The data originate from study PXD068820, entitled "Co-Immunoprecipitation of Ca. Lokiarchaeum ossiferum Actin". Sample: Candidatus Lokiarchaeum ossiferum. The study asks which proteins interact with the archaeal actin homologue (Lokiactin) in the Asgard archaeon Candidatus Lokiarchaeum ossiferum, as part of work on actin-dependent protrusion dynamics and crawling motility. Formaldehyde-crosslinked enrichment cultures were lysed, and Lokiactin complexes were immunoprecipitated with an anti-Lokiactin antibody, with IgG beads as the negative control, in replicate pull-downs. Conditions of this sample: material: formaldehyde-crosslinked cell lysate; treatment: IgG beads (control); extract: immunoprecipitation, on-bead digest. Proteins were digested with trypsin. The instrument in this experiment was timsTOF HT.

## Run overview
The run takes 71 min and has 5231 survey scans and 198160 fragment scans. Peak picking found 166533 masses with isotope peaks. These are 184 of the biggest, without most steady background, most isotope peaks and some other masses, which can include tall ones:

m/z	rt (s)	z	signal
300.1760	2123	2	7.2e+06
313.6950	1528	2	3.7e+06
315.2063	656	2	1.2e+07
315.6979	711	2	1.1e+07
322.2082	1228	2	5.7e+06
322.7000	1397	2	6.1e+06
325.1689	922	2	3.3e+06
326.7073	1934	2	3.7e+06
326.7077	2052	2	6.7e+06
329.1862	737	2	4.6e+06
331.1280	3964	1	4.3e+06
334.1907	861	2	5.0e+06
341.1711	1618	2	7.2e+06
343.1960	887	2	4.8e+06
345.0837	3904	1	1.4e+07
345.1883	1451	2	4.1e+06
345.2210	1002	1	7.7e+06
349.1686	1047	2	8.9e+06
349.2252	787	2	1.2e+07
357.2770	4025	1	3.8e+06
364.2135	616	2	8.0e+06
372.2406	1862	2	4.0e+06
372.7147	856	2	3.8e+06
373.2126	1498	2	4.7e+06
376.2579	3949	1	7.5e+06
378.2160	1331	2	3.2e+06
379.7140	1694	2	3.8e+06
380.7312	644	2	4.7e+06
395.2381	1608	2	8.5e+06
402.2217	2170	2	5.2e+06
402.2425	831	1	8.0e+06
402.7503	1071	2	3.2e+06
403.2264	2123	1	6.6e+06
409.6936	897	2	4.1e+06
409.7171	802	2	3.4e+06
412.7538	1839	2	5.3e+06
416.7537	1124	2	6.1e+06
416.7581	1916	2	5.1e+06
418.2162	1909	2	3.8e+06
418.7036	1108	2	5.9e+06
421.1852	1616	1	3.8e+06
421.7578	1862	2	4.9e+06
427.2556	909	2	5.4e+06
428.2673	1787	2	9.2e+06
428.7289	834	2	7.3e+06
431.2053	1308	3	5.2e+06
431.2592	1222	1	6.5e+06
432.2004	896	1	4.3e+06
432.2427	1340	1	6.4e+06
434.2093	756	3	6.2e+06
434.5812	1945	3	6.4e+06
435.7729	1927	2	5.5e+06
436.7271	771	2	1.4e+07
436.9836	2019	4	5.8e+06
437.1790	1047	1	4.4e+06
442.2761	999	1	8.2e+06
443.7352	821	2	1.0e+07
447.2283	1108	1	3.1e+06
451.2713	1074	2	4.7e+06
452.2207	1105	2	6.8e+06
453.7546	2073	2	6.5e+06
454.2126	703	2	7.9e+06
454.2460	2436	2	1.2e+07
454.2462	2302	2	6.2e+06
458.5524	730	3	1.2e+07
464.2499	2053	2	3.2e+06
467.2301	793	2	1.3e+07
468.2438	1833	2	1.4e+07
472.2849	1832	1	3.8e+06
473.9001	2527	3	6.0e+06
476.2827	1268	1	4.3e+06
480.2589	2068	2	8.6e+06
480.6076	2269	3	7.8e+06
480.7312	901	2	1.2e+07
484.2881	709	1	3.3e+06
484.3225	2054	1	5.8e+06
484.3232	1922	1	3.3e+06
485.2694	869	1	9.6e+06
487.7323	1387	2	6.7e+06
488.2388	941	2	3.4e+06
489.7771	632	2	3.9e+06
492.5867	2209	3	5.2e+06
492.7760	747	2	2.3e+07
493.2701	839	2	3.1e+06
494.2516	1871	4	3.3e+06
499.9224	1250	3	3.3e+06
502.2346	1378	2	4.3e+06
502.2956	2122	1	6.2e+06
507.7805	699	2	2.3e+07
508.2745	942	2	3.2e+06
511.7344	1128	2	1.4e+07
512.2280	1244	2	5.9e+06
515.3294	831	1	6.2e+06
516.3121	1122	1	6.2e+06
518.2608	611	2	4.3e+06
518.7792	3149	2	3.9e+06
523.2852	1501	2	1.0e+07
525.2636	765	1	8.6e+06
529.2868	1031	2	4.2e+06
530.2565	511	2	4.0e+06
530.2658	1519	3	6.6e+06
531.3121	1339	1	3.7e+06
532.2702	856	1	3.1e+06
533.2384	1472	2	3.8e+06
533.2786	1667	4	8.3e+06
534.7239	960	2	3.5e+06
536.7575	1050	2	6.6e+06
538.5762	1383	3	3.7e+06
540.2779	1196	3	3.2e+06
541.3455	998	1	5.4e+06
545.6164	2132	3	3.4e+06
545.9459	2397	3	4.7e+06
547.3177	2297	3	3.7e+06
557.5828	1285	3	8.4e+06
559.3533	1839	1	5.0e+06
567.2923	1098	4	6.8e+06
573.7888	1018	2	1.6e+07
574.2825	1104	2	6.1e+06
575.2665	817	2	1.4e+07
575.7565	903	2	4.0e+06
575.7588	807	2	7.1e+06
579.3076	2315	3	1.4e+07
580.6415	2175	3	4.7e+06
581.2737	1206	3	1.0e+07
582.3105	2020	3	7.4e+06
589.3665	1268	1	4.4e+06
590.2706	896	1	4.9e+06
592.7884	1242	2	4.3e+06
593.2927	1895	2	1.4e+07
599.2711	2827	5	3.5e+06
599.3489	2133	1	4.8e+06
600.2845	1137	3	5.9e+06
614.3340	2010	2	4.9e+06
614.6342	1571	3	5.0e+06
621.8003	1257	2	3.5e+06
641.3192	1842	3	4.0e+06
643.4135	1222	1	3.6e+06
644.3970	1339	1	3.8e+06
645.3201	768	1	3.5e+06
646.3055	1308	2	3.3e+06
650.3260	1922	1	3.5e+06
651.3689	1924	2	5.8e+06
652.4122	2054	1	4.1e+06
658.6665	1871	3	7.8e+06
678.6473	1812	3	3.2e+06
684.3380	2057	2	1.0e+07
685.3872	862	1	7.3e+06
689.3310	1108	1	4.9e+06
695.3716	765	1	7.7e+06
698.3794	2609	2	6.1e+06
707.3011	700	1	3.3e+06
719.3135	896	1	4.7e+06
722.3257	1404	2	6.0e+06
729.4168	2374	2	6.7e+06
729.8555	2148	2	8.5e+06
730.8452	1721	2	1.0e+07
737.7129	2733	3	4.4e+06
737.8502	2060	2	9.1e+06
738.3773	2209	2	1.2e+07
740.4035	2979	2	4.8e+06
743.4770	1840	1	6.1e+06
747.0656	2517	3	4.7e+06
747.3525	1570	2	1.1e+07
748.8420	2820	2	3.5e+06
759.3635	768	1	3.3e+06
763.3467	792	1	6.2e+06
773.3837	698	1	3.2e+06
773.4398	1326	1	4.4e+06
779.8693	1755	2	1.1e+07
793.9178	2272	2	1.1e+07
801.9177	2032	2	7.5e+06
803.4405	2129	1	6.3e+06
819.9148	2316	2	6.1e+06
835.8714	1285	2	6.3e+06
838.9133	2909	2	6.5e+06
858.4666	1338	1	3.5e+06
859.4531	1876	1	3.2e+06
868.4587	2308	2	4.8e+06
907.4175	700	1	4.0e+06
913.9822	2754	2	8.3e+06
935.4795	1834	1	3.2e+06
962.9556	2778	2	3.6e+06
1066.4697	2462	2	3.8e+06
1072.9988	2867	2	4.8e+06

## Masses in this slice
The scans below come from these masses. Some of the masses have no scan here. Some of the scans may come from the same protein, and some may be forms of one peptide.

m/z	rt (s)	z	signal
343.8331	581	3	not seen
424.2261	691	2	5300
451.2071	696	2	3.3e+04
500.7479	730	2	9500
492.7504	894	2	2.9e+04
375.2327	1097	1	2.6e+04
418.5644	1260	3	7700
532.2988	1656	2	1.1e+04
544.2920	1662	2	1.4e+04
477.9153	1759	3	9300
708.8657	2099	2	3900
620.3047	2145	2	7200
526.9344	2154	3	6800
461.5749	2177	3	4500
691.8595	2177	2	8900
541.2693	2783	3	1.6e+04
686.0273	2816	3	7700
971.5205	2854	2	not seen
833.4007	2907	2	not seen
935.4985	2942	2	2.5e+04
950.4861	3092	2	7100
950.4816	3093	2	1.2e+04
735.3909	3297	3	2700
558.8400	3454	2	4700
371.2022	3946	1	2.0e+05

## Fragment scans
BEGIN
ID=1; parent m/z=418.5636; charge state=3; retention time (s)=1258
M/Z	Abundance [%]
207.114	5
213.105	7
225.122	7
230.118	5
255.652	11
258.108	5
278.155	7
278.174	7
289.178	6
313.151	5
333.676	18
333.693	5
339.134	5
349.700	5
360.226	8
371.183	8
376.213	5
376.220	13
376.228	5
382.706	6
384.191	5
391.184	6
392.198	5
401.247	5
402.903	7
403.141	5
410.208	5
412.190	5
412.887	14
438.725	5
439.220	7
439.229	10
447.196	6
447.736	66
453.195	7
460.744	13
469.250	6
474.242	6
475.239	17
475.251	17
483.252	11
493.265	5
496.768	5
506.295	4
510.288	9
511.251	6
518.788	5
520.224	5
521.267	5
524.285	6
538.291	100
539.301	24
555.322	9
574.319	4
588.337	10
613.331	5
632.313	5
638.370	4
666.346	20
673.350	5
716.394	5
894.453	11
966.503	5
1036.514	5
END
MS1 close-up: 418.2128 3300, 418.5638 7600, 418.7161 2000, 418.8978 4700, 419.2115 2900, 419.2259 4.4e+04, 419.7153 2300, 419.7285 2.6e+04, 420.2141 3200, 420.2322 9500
Candidate sequences:
1) LRMHQIDAAAK (99%)
From: F420-non-reducing hydrogenase iron-sulfur subunit D domain-containing protein (NEF87_004619, A0ABY6I0I7)
Peak assignments:
* 258.108 = internal-DAA
* 333.676 = b5^2
* 349.700 = y7-H2O^2
* 360.226 = y4
* 412.887 = precursor-NH3^3
* 438.725 = b7-H2O^2
* 439.220 = b7-NH3^2
* 447.736 = b7^2
* 474.242 = b8-H2O^2
* 475.251 = y5
* 483.252 = b8^2
* 521.267 = b4-NH3
* 538.291 = b4
* 588.337 = y6
* 666.346 = b5
* 716.394 = y7
* 894.453 = b7

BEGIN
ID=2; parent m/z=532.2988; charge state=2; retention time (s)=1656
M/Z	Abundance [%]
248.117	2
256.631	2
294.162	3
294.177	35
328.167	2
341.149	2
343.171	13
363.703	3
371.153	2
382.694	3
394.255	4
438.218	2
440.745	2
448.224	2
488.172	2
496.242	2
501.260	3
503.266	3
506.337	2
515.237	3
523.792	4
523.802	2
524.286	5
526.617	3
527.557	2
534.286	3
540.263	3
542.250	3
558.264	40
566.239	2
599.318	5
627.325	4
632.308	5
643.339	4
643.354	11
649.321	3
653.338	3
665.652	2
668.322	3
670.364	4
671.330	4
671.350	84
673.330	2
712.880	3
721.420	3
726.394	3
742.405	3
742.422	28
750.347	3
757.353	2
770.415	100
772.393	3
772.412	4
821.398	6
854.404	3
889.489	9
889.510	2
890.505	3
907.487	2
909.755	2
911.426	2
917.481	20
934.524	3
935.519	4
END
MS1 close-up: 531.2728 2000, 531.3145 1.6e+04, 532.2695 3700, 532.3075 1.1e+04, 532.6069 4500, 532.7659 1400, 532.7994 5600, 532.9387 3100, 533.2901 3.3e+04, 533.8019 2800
Candidate sequences:
1) RADNTLVFK (99%)
From: Uncharacterized protein (NEF87_004594, A0ABY6HXQ7)
Peak assignments:
* 294.177 = y2
* 343.171 = b3
* 506.337 = y4
* 523.792 = precursor-NH3^2
* 540.263 = b5-H2O
* 558.264 = b5
* 643.354 = a6
* 653.338 = b6-H2O
* 671.350 = b6
* 721.420 = y6
* 742.422 = a7
* 770.415 = b7
* 889.489 = y8-H2O
* 907.487 = y8
* 917.481 = b8

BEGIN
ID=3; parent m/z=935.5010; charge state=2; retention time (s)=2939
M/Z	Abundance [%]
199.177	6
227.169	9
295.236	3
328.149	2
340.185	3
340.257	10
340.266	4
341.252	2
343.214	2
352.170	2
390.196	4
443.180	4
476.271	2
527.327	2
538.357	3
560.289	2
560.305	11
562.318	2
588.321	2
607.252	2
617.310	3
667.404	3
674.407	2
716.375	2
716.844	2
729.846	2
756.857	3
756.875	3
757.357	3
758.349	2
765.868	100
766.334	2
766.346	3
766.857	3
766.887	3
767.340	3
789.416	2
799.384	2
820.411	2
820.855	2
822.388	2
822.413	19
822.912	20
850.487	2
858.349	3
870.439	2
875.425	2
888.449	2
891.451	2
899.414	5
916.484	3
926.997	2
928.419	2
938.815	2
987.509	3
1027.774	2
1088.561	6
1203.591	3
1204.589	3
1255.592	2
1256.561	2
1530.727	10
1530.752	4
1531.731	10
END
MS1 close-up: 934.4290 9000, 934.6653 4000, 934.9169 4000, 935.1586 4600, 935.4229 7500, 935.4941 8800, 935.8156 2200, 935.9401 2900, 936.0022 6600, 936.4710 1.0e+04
Candidate sequences:
1) LIIPTEDTAQDIGLDAGK (99%)
From: RING-type domain-containing protein (NEF87_002665, A0ABY6HS92)
Peak assignments:
* 199.177 = a2
* 328.149 = internal-PTE
* 340.257 = b3
* 390.196 = y4
* 443.180 = internal-PTED
* 538.357 = b5
* 560.305 = y6
* 667.404 = b6
* 756.857 = y15-H2O^2
* 757.357 = y15-NH3^2
* 765.868 = y15^2
* 822.413 = y16^2
* 822.912 = y16^2 M+1
* 870.439 = y17-NH3^2
* 916.484 = y9
* 926.997 = precursor-NH3^2
* 987.509 = y10
* 1088.561 = y11
* 1203.591 = y12
* 1204.589 = y12 M+1
* 1530.727 = y15
* 1531.731 = y15 M+1

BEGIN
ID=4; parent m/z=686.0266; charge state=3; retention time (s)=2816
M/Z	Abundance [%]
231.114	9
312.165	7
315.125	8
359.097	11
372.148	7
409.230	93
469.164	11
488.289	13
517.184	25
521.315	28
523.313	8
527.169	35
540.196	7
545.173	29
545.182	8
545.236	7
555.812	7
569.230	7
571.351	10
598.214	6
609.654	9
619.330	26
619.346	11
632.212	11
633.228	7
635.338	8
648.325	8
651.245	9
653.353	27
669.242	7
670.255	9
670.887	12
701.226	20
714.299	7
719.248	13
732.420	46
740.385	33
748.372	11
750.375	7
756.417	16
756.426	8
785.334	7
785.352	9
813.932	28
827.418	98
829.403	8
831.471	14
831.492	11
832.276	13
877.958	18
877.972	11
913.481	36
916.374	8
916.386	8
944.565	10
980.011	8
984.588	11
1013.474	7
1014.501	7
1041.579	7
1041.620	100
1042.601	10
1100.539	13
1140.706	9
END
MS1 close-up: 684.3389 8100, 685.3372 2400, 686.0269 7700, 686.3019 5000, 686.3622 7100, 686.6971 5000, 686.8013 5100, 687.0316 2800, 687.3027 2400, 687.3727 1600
Candidate sequences:
1) VMAGADGNAEVPLVLMANKR (99%)
From: Uncharacterized protein (NEF87_004594, A0ABY6HXQ7)
Peak assignments:
* 231.114 = b2
* 372.148 = internal-GNAE
* 488.289 = y4
* 521.315 = y9^2
* 545.236 = b6
* 619.330 = y5
* 670.887 = y12^2
* 732.420 = y6
* 756.417 = y14^2
* 813.932 = y15^2
* 831.492 = y7
* 877.958 = y17^2
* 913.481 = y18^2
* 916.386 = b10
* 944.565 = y8
* 1041.620 = y9
* 1140.706 = y10

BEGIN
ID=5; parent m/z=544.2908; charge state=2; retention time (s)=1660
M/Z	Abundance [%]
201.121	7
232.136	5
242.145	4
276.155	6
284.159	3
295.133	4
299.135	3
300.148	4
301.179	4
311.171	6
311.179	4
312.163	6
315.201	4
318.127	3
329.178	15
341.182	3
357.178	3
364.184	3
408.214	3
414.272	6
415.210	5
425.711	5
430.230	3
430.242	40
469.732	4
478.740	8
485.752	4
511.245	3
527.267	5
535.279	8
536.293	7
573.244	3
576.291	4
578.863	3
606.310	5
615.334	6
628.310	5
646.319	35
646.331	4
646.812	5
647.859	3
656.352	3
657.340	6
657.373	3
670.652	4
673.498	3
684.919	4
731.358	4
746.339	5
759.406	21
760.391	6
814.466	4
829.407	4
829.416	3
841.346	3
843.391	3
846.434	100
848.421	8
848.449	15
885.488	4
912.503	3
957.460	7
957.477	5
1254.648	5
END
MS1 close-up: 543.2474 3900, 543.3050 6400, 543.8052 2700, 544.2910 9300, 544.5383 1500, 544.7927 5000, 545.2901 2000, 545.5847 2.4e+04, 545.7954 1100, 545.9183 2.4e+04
Candidate sequences:
1) LQSITDPTGR (99%)
From: Uncharacterized protein (NEF87_004594, A0ABY6HXQ7)
Peak assignments:
* 232.136 = y2
* 242.145 = b2
* 311.171 = b3-H2O
* 329.178 = b3
* 415.210 = y8-NH3^2
* 430.230 = internal-QSIT
* 430.242 = y4
* 478.740 = y9-H2O^2
* 527.267 = y5-H2O
* 535.279 = precursor-H2O^2
* 628.310 = y6-H2O
* 646.319 = y6
* 759.406 = y7
* 829.407 = y8-NH3
* 846.434 = y8
* 957.460 = y9-NH3

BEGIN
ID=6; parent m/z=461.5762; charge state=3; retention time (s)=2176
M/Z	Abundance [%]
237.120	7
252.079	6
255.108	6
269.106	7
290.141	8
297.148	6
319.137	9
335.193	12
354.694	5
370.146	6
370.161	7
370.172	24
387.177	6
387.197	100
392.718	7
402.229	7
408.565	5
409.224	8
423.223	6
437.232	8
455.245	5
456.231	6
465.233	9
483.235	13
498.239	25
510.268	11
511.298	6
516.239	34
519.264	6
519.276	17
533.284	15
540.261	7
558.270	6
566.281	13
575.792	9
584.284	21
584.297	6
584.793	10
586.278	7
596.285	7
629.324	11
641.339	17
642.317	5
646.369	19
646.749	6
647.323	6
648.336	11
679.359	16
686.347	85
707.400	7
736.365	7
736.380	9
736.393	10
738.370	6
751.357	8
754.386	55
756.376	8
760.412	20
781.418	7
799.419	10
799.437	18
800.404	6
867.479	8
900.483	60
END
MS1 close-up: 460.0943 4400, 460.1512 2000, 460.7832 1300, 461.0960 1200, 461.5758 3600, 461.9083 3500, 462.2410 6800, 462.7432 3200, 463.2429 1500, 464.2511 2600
Candidate sequences:
1) TIMHTIGLEPDR (99%)
From: F420-non-reducing hydrogenase iron-sulfur subunit D domain-containing protein (NEF87_004619, A0ABY6I0I7)
Peak assignments:
* 269.106 = internal-MH
* 290.141 = y2
* 370.172 = y3-NH3
* 387.197 = y3
* 455.245 = a4
* 465.233 = b4-H2O
* 483.235 = b4
* 498.239 = y4-H2O
* 510.268 = y9-H2O^2
* 516.239 = y4
* 519.276 = y9^2
* 566.281 = b5-H2O
* 575.792 = y10-H2O^2
* 584.284 = b5
* 584.793 = y10^2
* 629.324 = y5
* 641.339 = y11^2
* 679.359 = b6-H2O
* 686.347 = y6
* 736.380 = b7-H2O
* 754.386 = b7
* 781.418 = y7-H2O
* 799.437 = y7
* 867.479 = b8
* 900.483 = y8

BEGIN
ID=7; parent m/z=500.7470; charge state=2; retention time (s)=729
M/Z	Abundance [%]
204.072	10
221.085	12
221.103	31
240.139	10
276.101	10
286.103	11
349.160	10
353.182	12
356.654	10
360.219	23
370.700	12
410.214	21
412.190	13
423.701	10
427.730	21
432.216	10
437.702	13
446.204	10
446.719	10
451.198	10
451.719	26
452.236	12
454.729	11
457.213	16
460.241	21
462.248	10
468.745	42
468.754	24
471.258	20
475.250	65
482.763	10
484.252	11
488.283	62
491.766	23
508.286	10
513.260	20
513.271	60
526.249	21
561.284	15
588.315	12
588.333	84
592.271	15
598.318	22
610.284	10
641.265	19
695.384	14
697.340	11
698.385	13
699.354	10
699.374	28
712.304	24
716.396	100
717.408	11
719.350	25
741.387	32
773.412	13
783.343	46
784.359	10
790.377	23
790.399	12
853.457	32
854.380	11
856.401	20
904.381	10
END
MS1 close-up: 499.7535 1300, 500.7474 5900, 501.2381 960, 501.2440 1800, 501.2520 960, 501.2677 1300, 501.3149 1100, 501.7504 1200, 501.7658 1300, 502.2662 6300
Against scan 1, the neutral mass is about 253.19 Da lighter. Recurring here: that scan's y4, y5, y6 and y7. Shifted by that mass, divided by the ion's charge: that scan's b7 to 641.265 (b5 here), b8^2 to 356.654 (b6^2 here).
Candidate sequences:
1) M[+15.9949]HQIDAAAK (99%)
From: F420-non-reducing hydrogenase iron-sulfur subunit D domain-containing protein (NEF87_004619, A0ABY6I0I7)
Peak assignments:
* 221.103 = b2-CH4SO
* 349.160 = b3-CH4SO
* 356.654 = b6^2
* 360.219 = y4
* 462.248 = b4-CH4SO
* 468.745 = precursor-CH4SO^2
* 475.250 = y5
* 526.249 = b4
* 588.333 = y6
* 641.265 = b5
* 698.385 = y7-H2O
* 699.374 = y7-NH3
* 712.304 = b6
* 716.396 = y7
* 783.343 = b7
* 790.377 = b8-CH4SO
* 853.457 = y8
* 854.380 = b8

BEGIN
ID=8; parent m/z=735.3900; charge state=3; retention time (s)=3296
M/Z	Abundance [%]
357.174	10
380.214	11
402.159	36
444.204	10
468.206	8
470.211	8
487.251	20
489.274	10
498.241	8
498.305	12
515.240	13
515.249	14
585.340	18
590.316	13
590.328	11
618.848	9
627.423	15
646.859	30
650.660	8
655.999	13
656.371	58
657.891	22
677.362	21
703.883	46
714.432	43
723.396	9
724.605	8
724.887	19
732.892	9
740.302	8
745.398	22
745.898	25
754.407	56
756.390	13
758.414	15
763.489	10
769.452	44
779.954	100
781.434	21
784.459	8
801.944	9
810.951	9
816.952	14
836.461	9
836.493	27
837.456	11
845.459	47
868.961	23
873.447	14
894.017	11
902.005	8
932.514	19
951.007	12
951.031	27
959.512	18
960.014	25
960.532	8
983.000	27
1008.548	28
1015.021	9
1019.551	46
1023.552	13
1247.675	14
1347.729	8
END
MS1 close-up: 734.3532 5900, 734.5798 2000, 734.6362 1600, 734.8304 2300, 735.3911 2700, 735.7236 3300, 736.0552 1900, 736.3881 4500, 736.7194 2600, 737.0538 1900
Candidate sequences:
1) ASQDLGALTTNLSYIASTHIK (99%)
From: AAA+ ATPase domain-containing protein (NEF87_004165, A0ABY6HWJ9)
Peak assignments:
* 357.174 = internal-QDL
* 402.159 = b4
* 487.251 = a5
* 498.305 = y4
* 515.249 = b5
* 585.340 = y5
* 656.371 = y6
* 724.887 = y13^2
* 756.390 = b8
* 769.452 = y7
* 781.434 = y14^2
* 816.952 = y15^2
* 836.461 = y16-H2O^2
* 845.459 = y16^2
* 902.005 = y17^2
* 932.514 = y8
* 951.007 = y18-NH3^2
* 959.512 = y18^2
* 960.014 = y18^2 M+1
* 1015.021 = y19-NH3^2
* 1019.551 = y9
* 1023.552 = y19^2
* 1347.729 = y12

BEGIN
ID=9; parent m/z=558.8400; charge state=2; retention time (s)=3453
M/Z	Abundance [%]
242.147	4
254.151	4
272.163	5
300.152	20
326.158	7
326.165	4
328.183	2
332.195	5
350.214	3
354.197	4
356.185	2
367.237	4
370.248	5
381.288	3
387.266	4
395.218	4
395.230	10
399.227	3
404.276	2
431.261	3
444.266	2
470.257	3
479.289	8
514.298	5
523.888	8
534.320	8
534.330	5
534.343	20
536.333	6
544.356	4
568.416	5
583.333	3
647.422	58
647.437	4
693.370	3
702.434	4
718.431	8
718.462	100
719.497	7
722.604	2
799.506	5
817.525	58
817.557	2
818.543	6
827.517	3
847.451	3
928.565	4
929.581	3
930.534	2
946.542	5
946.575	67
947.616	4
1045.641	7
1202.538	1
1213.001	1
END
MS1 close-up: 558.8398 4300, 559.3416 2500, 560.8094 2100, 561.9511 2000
Candidate sequences:
1) AVEVALFVLR (99%)
From: Pyridinium-3,5-bisthiocarboxylic acid mononucleotide nickel insertion protein (NEF87_003659, A0ABY6HXU3)
Peak assignments:
* 272.163 = a3
* 300.152 = b3
* 332.195 = internal-ALF
* 370.248 = y3-NH3
* 387.266 = y3
* 399.227 = b4
* 431.261 = internal-VALF
* 470.257 = b5
* 534.343 = y4
* 647.422 = y5
* 718.462 = y6
* 817.525 = y7
* 928.565 = y8-H2O
* 946.575 = y8
* 1045.641 = y9

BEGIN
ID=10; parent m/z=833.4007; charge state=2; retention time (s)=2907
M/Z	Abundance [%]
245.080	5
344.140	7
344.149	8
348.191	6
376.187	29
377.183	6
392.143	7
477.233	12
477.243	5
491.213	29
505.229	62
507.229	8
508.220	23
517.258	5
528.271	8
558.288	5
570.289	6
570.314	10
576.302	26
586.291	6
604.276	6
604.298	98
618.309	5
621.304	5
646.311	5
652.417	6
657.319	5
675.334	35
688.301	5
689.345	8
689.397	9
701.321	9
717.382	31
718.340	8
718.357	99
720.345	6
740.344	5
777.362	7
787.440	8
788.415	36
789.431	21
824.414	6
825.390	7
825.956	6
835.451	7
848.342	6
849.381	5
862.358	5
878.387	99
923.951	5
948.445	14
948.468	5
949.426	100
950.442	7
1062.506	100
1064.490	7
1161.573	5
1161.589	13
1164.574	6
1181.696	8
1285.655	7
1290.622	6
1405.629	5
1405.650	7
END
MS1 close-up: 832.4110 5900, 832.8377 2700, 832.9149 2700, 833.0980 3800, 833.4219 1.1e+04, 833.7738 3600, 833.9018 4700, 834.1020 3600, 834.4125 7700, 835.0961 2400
Candidate sequences:
1) IFDEVLAC[+57.0215]PLC[+57.0215]NSK (99%)
From: RING-type domain-containing protein (NEF87_002665, A0ABY6HS92)
Peak assignments:
* 245.080 = internal-DE
* 348.191 = y3
* 376.187 = b3
* 392.143 = internal-FDE
* 477.233 = a4
* 491.213 = internal-FDEV
* 505.229 = b4
* 508.220 = y4
* 576.302 = a5
* 586.291 = b5-H2O
* 604.276 = y5-NH3
* 604.298 = b5
* 621.304 = y5
* 701.321 = y6-NH3
* 717.382 = b6
* 718.357 = y6
* 788.415 = b7
* 878.387 = y7
* 948.445 = b8
* 949.426 = y8
* 1062.506 = y9
* 1161.573 = y10
* 1290.622 = y11
* 1405.650 = y12

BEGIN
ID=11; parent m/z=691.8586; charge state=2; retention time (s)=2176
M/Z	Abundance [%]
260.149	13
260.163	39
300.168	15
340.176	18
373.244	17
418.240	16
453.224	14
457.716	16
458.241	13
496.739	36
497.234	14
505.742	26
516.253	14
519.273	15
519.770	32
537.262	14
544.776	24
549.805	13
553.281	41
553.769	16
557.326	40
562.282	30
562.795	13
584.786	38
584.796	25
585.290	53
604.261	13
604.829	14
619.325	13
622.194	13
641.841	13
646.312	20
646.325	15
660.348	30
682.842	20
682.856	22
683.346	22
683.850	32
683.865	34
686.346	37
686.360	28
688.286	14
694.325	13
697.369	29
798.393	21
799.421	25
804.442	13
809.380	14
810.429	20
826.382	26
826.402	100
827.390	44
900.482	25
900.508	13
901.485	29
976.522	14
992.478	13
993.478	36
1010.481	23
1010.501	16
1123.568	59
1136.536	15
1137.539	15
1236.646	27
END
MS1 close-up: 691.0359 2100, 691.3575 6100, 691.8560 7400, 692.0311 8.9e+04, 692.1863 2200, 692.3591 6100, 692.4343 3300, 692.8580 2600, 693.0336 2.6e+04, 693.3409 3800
The same neutral mass as scan 6, at another charge and at about the same time. Shared peaks include that scan's y6, y7, y8, y9^2 and y10^2.
Candidate sequences:
1) TIMHTIGLEPDR (90%)
From: F420-non-reducing hydrogenase iron-sulfur subunit D domain-containing protein (NEF87_004619, A0ABY6I0I7)
Peak assignments:
* 519.273 = y9^2
* 584.796 = y10^2
* 682.856 = precursor-H2O^2
* 683.346 = precursor-NH3^2
* 683.850 = precursor-NH3^2 M+1
* 686.346 = y6
* 697.369 = b6
* 799.421 = y7
* 900.482 = y8

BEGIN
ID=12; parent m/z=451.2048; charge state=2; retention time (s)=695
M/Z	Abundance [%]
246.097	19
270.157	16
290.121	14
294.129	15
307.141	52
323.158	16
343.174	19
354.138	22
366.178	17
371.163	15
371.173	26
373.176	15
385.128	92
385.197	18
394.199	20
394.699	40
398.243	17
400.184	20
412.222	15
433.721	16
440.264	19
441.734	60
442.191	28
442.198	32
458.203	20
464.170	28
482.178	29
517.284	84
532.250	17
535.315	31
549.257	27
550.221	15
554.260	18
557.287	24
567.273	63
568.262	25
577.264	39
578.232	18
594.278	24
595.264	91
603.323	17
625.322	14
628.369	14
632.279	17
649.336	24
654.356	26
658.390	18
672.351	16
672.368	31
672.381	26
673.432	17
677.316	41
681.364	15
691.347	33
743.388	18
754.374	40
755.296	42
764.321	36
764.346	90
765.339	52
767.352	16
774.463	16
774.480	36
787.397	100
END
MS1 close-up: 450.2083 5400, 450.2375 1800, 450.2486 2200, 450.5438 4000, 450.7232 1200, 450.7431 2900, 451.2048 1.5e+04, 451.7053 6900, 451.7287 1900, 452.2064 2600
Candidate sequences:
1) HSC[+57.0215]PIC[+57.0215]K (99%)
From: RING-type domain-containing protein (NEF87_002665, A0ABY6HS92)
Peak assignments:
* 290.121 = y2-NH3
* 307.141 = y2
* 371.173 = internal-C[+57.0215]PI
* 385.128 = b3
* 442.198 = precursor-H2O^2
* 458.203 = internal-SC[+57.0215]PI
* 464.170 = b4-H2O
* 482.178 = b4
* 517.284 = y4
* 567.273 = a5
* 577.264 = b5-H2O
* 595.264 = b5
* 677.316 = y5
* 755.296 = b6
* 764.346 = y6

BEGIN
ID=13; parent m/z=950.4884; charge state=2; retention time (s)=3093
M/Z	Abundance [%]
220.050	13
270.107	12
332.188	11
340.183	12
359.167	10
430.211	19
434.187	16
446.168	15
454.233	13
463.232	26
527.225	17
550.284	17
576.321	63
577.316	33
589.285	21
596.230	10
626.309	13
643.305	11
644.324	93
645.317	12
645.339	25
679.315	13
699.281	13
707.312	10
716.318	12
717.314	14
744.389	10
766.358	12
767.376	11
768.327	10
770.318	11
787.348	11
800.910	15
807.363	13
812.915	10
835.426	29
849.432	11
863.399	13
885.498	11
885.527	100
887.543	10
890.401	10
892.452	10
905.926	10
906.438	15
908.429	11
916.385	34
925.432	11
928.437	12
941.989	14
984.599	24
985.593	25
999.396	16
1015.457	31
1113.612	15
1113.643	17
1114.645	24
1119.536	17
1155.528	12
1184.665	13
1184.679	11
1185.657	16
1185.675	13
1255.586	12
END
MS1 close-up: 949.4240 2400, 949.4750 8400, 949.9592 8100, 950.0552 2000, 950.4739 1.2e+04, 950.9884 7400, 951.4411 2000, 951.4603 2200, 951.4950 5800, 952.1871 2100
Compared with scan 4, this peptide measures about 156.10 Da lighter. Recurring here: scan 4's b10. Moved by the same mass: that scan's y4 to 332.188 (y3 here), y5 to 463.232 (y4 here), y6 to 576.321 (y5 here), y9 to 885.527 (y8 here), y10 to 984.599 (y9 here).
Candidate sequences:
1) VMAGADGNAEVPLVLMANK (99%)
From: Uncharacterized protein (NEF87_004594, A0ABY6HXQ7)
Peak assignments:
* 332.188 = y3
* 430.211 = b5
* 463.232 = y4
* 527.225 = b6-H2O
* 576.321 = y5
* 699.281 = b8-NH3
* 770.318 = b9-NH3
* 787.348 = b9
* 835.426 = y17^2
* 885.527 = y8
* 892.452 = y18-NH3^2
* 916.385 = b10
* 941.989 = precursor-NH3^2
* 984.599 = y9
* 1015.457 = b11
* 1113.643 = y10
* 1184.665 = y11
* 1185.675 = y11 M+1

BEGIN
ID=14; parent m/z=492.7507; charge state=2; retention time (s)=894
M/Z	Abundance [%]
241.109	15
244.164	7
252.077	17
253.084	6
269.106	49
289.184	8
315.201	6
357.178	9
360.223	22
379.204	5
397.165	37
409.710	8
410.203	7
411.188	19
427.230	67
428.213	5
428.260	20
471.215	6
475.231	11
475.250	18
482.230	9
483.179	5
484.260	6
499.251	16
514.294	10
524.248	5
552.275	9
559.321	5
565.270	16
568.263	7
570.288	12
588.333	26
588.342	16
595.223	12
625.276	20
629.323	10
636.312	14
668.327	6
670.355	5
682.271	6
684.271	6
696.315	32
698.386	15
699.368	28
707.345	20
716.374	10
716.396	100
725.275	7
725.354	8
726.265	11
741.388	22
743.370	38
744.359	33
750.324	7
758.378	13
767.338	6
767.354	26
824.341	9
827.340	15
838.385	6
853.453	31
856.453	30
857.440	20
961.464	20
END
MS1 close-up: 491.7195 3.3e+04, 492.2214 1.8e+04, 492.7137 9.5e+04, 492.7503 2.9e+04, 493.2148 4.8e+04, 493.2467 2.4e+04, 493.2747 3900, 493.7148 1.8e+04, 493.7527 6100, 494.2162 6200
Against scan 7, the neutral mass is about 15.99 Da lighter. Recurring here: scan 7's y4, y5, y6, y7 and y8. Shifted by that mass: scan 7's b5 to 625.276, b6 to 696.315, b7 to 767.354, b8 to 838.385.
Candidate sequences:
1) MHQIDAAAK (99%)
From: F420-non-reducing hydrogenase iron-sulfur subunit D domain-containing protein (NEF87_004619, A0ABY6I0I7)
Peak assignments:
* 241.109 = a2
* 269.106 = b2
* 289.184 = y3
* 357.178 = internal-QID
* 360.223 = y4
* 397.165 = b3
* 411.188 = b8-NH3^2
* 427.230 = y8^2
* 428.213 = internal-QIDA
* 475.250 = y5
* 588.333 = y6
* 625.276 = b5
* 696.315 = b6
* 698.386 = y7-H2O
* 699.368 = y7-NH3
* 716.396 = y7
* 750.324 = b7-NH3
* 767.354 = b7
* 838.385 = b8
* 853.453 = y8
Likely interfering peptide: KLNDAQAPK [z=2] - y2 244.164, y3 315.201, y6 629.323, b6 670.355, b7 741.388, y7 743.370, y8 856.453

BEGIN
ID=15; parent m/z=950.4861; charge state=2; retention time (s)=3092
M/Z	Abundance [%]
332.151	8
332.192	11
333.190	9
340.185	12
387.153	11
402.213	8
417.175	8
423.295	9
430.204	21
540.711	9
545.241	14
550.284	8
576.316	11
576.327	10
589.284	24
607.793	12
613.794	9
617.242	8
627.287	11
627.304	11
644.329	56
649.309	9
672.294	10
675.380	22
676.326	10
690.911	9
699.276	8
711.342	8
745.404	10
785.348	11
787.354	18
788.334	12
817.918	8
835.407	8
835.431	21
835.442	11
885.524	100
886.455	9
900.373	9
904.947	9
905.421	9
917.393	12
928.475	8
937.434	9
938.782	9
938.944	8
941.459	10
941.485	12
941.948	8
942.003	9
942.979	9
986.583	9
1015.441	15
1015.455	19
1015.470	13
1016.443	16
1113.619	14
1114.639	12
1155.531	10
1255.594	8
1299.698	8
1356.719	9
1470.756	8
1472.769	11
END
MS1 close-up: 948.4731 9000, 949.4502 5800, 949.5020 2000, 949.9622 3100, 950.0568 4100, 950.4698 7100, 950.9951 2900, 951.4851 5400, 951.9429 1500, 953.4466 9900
Same precursor as scan 13 and at about the same time. Shared peaks include that scan's b5, b9, b11, y3, y5, y8, y10 and y17^2.
Candidate sequences:
1) VMAGADGNAEVPLVLMANK (90%)
From: Uncharacterized protein (NEF87_004594, A0ABY6HXQ7)
Peak assignments:
* 332.192 = y3
* 402.213 = a5
* 423.295 = internal-PLVL
* 430.204 = b5
* 545.241 = b6
* 576.316 = y5
* 675.380 = y6
* 699.276 = b8-NH3
* 787.354 = b9
* 835.431 = y17^2
* 885.524 = y8
* 941.485 = precursor-H2O^2
* 1015.455 = b11
* 1113.619 = y10
* 1470.756 = y14

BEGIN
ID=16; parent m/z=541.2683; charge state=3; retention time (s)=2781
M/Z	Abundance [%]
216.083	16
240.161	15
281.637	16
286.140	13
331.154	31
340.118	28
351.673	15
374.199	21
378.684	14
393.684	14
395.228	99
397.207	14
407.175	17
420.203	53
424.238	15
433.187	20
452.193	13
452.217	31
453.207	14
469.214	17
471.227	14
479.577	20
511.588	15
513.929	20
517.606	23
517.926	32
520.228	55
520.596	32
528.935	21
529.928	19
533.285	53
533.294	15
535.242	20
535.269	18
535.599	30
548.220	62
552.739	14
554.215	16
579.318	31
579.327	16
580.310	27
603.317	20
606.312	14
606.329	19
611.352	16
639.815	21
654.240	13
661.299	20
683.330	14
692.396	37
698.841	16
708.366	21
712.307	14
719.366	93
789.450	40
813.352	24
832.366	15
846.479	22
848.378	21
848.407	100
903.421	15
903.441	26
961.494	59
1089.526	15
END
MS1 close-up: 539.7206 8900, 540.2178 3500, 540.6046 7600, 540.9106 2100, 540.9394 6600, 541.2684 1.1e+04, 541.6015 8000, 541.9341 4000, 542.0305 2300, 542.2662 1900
Candidate sequences:
1) AHSDHLLEWINMR (99%)
From: RING-type domain-containing protein (NEF87_002665, A0ABY6HS92)
Peak assignments:
* 331.154 = b6^2
* 351.673 = y5-NH3^2
* 420.203 = y3
* 452.217 = b8^2
* 453.207 = internal-SDHL
* 520.228 = a5
* 533.285 = y4
* 535.269 = precursor-H2O^3
* 535.599 = precursor-NH3^3
* 548.220 = b5
* 606.329 = y9^2
* 661.299 = b6
* 698.841 = y11-NH3^2
* 719.366 = y5
* 848.407 = y6
* 903.441 = b8
* 961.494 = y7
* 1089.526 = b9

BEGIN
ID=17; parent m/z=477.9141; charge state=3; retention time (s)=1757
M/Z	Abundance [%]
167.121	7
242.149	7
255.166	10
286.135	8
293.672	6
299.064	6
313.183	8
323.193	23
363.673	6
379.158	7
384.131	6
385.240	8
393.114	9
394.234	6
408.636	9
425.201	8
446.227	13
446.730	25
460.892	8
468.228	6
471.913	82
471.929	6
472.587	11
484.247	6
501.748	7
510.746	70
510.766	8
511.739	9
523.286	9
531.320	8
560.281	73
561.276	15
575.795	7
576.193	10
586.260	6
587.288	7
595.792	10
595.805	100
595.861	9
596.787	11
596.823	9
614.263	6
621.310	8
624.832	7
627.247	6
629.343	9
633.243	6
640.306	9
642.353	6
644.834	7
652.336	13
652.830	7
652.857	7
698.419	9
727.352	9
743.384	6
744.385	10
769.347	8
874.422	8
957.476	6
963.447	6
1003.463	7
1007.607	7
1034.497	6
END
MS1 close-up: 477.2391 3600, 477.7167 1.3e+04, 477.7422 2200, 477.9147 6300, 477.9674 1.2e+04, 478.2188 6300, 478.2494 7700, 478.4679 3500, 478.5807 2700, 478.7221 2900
Candidate sequences:
1) QLAVEMDNTVRR (99%)
From: F420-non-reducing hydrogenase iron-sulfur subunit D domain-containing protein (NEF87_004619, A0ABY6I0I7)
Peak assignments:
* 242.149 = b2
* 313.183 = b3
* 323.193 = y5^2
* 446.227 = y7^2
* 471.913 = precursor-H2O^3
* 501.748 = y8-H2O^2
* 510.746 = y8^2
* 523.286 = b5-H2O
* 560.281 = y9^2
* 587.288 = y10-NH3^2
* 595.805 = y10^2
* 652.336 = y11^2
* 743.384 = y6-NH3
* 769.347 = b7-H2O
* 874.422 = y7-NH3
* 1003.463 = y8-NH3

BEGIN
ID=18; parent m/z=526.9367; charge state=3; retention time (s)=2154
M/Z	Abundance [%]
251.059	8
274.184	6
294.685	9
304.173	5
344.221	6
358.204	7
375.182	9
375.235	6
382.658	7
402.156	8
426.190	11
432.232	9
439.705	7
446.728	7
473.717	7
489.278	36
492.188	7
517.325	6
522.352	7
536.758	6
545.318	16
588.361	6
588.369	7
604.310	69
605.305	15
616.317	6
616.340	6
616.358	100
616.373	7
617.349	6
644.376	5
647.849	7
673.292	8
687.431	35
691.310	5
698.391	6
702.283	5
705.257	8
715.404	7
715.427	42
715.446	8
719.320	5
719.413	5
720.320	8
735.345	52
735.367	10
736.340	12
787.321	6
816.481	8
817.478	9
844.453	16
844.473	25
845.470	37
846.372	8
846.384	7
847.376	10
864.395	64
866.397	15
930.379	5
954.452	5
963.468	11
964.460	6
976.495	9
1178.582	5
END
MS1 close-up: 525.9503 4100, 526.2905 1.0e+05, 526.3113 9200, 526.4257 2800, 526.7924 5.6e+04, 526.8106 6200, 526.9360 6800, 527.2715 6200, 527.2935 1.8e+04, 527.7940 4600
Candidate sequences:
1) FRQLAVEMDNTVR (99%)
From: F420-non-reducing hydrogenase iron-sulfur subunit D domain-containing protein (NEF87_004619, A0ABY6I0I7)
Peak assignments:
* 274.184 = y2
* 304.173 = b2
* 358.204 = y3-NH3
* 375.235 = y3
* 432.232 = b3
* 473.717 = y8-NH3^2
* 489.278 = y4
* 517.325 = a4
* 536.758 = b9-H2O^2
* 545.318 = b4
* 588.361 = a5
* 604.310 = y5
* 616.358 = b5
* 687.431 = a6
* 698.391 = b6-NH3
* 715.427 = b6
* 735.345 = y6
* 844.473 = b7
* 846.372 = y7-H2O
* 847.376 = y7-NH3
* 864.395 = y7
* 963.468 = y8

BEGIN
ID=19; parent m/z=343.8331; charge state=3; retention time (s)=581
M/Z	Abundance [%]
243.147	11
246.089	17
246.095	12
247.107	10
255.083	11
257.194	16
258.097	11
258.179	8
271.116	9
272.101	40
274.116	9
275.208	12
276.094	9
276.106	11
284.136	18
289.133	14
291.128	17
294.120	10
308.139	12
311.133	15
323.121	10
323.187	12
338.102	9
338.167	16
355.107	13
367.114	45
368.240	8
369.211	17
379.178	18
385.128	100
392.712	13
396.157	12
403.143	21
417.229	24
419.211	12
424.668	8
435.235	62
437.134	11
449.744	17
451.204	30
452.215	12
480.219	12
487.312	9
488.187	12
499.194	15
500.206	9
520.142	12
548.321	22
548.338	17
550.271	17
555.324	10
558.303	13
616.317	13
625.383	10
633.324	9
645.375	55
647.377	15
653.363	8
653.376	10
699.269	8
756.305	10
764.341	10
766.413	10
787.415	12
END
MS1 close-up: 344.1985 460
Candidate sequences:
1) HSC[+57.0215]PIC[+57.0215]KK (45%)
2) something unlisted (55%)
From: RING-type domain-containing protein (NEF87_002665, A0ABY6HS92), if the peptide is right
Peak assignments:
* 258.179 = y2-NH3
* 275.208 = y2
* 289.133 = b5-H2O^2
* 323.187 = y5^2
* 367.114 = b3-H2O
* 385.128 = b3
* 417.229 = y3-H2O
* 435.235 = y3
* 548.321 = y4
* 645.375 = y5

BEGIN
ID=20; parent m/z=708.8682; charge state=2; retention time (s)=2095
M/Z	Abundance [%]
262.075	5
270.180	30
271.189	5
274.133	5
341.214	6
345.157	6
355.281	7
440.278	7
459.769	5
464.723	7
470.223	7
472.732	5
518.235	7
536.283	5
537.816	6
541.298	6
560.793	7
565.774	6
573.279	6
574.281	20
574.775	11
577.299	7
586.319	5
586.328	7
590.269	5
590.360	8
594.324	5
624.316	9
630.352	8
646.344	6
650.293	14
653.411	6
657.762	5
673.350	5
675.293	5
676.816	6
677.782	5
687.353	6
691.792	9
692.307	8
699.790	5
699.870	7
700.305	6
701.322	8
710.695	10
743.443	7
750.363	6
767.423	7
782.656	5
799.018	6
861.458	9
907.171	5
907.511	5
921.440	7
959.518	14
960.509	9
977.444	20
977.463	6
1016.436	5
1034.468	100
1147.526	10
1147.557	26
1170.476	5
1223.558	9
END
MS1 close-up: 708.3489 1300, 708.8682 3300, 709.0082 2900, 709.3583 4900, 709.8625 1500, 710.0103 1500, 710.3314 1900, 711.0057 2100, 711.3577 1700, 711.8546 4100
Candidate sequences:
1) VAVIGGGNVAMDSAR (90%)
From: Sulfide dehydrogenase subunit alpha (NEF87_003529, A0ABY6HUQ2)
Peak assignments:
* 270.180 = b3
* 565.774 = y12-NH3^2
* 574.281 = y12^2
* 650.293 = y6
* 699.870 = precursor-H2O^2
* 977.444 = y10
* 1034.468 = y11
* 1147.557 = y12

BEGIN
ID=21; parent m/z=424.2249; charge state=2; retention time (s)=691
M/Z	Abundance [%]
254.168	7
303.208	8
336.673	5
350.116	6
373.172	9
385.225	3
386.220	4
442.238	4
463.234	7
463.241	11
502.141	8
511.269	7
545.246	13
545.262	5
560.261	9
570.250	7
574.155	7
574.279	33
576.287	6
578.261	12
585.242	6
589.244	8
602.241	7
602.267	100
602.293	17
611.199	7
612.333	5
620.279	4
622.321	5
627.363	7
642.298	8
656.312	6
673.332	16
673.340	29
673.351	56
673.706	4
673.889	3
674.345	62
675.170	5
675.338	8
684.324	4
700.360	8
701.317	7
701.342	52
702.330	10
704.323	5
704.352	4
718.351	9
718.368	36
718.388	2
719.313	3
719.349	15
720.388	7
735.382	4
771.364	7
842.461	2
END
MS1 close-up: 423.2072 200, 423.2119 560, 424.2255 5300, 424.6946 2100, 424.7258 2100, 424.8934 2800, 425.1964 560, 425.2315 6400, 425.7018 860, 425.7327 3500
Candidate sequences:
1) LRDC[+57.0215]GVK (95%)
From: Sulfide dehydrogenase subunit alpha (NEF87_003529, A0ABY6HUQ2)
Peak assignments:
* 303.208 = y3
* 385.225 = b3
* 463.234 = y4
* 545.246 = b4
* 574.279 = a5
* 578.261 = y5
* 585.242 = b5-NH3
* 602.267 = b5
* 673.351 = a6
* 684.324 = b6-NH3
* 701.342 = b6

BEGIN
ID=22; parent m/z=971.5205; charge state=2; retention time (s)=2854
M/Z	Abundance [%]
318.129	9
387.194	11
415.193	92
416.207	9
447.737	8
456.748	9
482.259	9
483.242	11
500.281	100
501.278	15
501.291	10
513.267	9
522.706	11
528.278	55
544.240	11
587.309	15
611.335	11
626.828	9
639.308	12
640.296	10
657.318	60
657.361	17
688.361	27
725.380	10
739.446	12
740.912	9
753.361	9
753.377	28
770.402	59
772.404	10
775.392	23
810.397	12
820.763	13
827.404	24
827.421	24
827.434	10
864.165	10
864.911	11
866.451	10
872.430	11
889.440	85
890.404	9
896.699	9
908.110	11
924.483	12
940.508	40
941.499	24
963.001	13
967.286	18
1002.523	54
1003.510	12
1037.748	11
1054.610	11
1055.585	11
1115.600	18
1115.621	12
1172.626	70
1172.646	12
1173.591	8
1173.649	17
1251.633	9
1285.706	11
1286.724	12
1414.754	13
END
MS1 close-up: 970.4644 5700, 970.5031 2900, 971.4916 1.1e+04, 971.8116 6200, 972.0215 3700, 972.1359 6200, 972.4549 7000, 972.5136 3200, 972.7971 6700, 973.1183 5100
Candidate sequences:
1) NSNVIELGIINSTSPGQAK (99%)
From: AAA+ ATPase domain-containing protein (NEF87_004165, A0ABY6HWJ9)
Peak assignments:
* 415.193 = b4
* 500.281 = y5
* 528.278 = b5
* 587.309 = y6
* 639.308 = b6-H2O
* 640.296 = b6-NH3
* 657.318 = b6
* 688.361 = y7
* 753.377 = b7-NH3
* 770.402 = b7
* 775.392 = y8
* 810.397 = b8-NH3
* 827.421 = b8
* 889.440 = y9
* 940.508 = b9
* 963.001 = precursor-NH3^2
* 1002.523 = y10
* 1115.600 = y11
* 1172.626 = y12
* 1285.706 = y13
* 1414.754 = y14

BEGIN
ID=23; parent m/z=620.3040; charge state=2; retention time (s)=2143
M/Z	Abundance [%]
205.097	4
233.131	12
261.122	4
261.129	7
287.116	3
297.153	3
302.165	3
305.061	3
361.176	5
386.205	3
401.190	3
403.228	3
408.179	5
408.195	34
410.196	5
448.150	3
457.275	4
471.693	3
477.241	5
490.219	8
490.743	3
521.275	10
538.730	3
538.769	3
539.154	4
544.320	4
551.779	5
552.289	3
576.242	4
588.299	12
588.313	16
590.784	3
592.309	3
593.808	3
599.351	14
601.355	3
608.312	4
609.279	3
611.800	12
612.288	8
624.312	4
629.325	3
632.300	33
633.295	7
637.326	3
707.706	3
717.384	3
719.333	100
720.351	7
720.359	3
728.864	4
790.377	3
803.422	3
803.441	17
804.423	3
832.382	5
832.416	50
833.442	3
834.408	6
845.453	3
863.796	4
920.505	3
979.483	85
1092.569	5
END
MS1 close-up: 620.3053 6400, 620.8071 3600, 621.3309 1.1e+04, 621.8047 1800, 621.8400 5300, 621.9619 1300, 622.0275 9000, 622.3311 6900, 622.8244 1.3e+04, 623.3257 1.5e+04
Candidate sequences:
1) M[+15.9949]IFISAAEGER (99%)
From: F420-non-reducing hydrogenase iron-sulfur subunit D domain-containing protein (NEF87_004619, A0ABY6I0I7)
Peak assignments:
* 233.131 = a2
* 261.129 = b2
* 408.195 = b3
* 521.275 = b4
* 608.312 = b5
* 632.300 = y6
* 719.333 = y7
* 832.416 = y8
* 979.483 = y9
* 1092.569 = y10

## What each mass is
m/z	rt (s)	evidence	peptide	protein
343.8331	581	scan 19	HSC[+57.0215]PIC[+57.0215]KK (only a guess)	RING-type domain-containing protein (A0ABY6HS92), if the peptide is right
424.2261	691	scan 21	LRDC[+57.0215]GVK	Sulfide dehydrogenase subunit alpha (A0ABY6HUQ2)
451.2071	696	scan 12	HSC[+57.0215]PIC[+57.0215]K	RING-type domain-containing protein (A0ABY6HS92)
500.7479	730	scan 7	M[+15.9949]HQIDAAAK	F420-non-reducing hydrogenase iron-sulfur subunit D domain-containing protein (A0ABY6I0I7)
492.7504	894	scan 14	MHQIDAAAK	F420-non-reducing hydrogenase iron-sulfur subunit D domain-containing protein (A0ABY6I0I7)
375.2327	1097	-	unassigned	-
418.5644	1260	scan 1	LRMHQIDAAAK	F420-non-reducing hydrogenase iron-sulfur subunit D domain-containing protein (A0ABY6I0I7)
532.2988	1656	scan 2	RADNTLVFK	Uncharacterized protein (A0ABY6HXQ7)
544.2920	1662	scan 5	LQSITDPTGR	Uncharacterized protein (A0ABY6HXQ7)
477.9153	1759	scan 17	QLAVEMDNTVRR	F420-non-reducing hydrogenase iron-sulfur subunit D domain-containing protein (A0ABY6I0I7)
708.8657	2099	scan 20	VAVIGGGNVAMDSAR	Sulfide dehydrogenase subunit alpha (A0ABY6HUQ2)
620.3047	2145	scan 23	M[+15.9949]IFISAAEGER	F420-non-reducing hydrogenase iron-sulfur subunit D domain-containing protein (A0ABY6I0I7)
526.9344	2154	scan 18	FRQLAVEMDNTVR	F420-non-reducing hydrogenase iron-sulfur subunit D domain-containing protein (A0ABY6I0I7)
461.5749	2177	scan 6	TIMHTIGLEPDR	F420-non-reducing hydrogenase iron-sulfur subunit D domain-containing protein (A0ABY6I0I7)
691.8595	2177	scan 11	TIMHTIGLEPDR	F420-non-reducing hydrogenase iron-sulfur subunit D domain-containing protein (A0ABY6I0I7)
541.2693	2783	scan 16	AHSDHLLEWINMR	RING-type domain-containing protein (A0ABY6HS92)
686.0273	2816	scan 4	VMAGADGNAEVPLVLMANKR	Uncharacterized protein (A0ABY6HXQ7)
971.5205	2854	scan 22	NSNVIELGIINSTSPGQAK	AAA+ ATPase domain-containing protein (A0ABY6HWJ9)
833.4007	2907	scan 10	IFDEVLAC[+57.0215]PLC[+57.0215]NSK	RING-type domain-containing protein (A0ABY6HS92)
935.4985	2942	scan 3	LIIPTEDTAQDIGLDAGK	RING-type domain-containing protein (A0ABY6HS92)
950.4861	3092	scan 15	VMAGADGNAEVPLVLMANK	Uncharacterized protein (A0ABY6HXQ7)
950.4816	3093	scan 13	VMAGADGNAEVPLVLMANK	Uncharacterized protein (A0ABY6HXQ7)
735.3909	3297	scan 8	ASQDLGALTTNLSYIASTHIK	AAA+ ATPase domain-containing protein (A0ABY6HWJ9)
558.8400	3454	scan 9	AVEVALFVLR	Pyridinium-3,5-bisthiocarboxylic acid mononucleotide nickel insertion protein (A0ABY6HXU3)
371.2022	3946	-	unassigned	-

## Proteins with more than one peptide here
- Scans 1, 6, 7, 11, 14, 17, 18 and 23: 6 peptides of F420-non-reducing hydrogenase iron-sulfur subunit D domain-containing protein (NEF87_004619, A0ABY6I0I7). These scans cover residues 16-27, 30-54 and 60-70 of its 81 residues.
- Scans 2, 4, 5, 13 and 15: 4 peptides of Uncharacterized protein (NEF87_004594, A0ABY6HXQ7). These scans cover residues 6-14, 43-52 and 122-141 of its 209 residues.
- Scans 3, 10, 12 and 16: 4 peptides of RING-type domain-containing protein (NEF87_002665, A0ABY6HS92). These scans cover residues 94-111 and 133-166 of its 181 residues. Scan 19 may belong here too.
- Scans 8 and 22: 2 peptides of AAA+ ATPase domain-containing protein (NEF87_004165, A0ABY6HWJ9). These scans cover residues 410-449 of its 489 residues.
- Scans 20 and 21: 2 peptides of Sulfide dehydrogenase subunit alpha (NEF87_003529, A0ABY6HUQ2). These scans cover residues 208-214 and 290-304 of its 472 residues.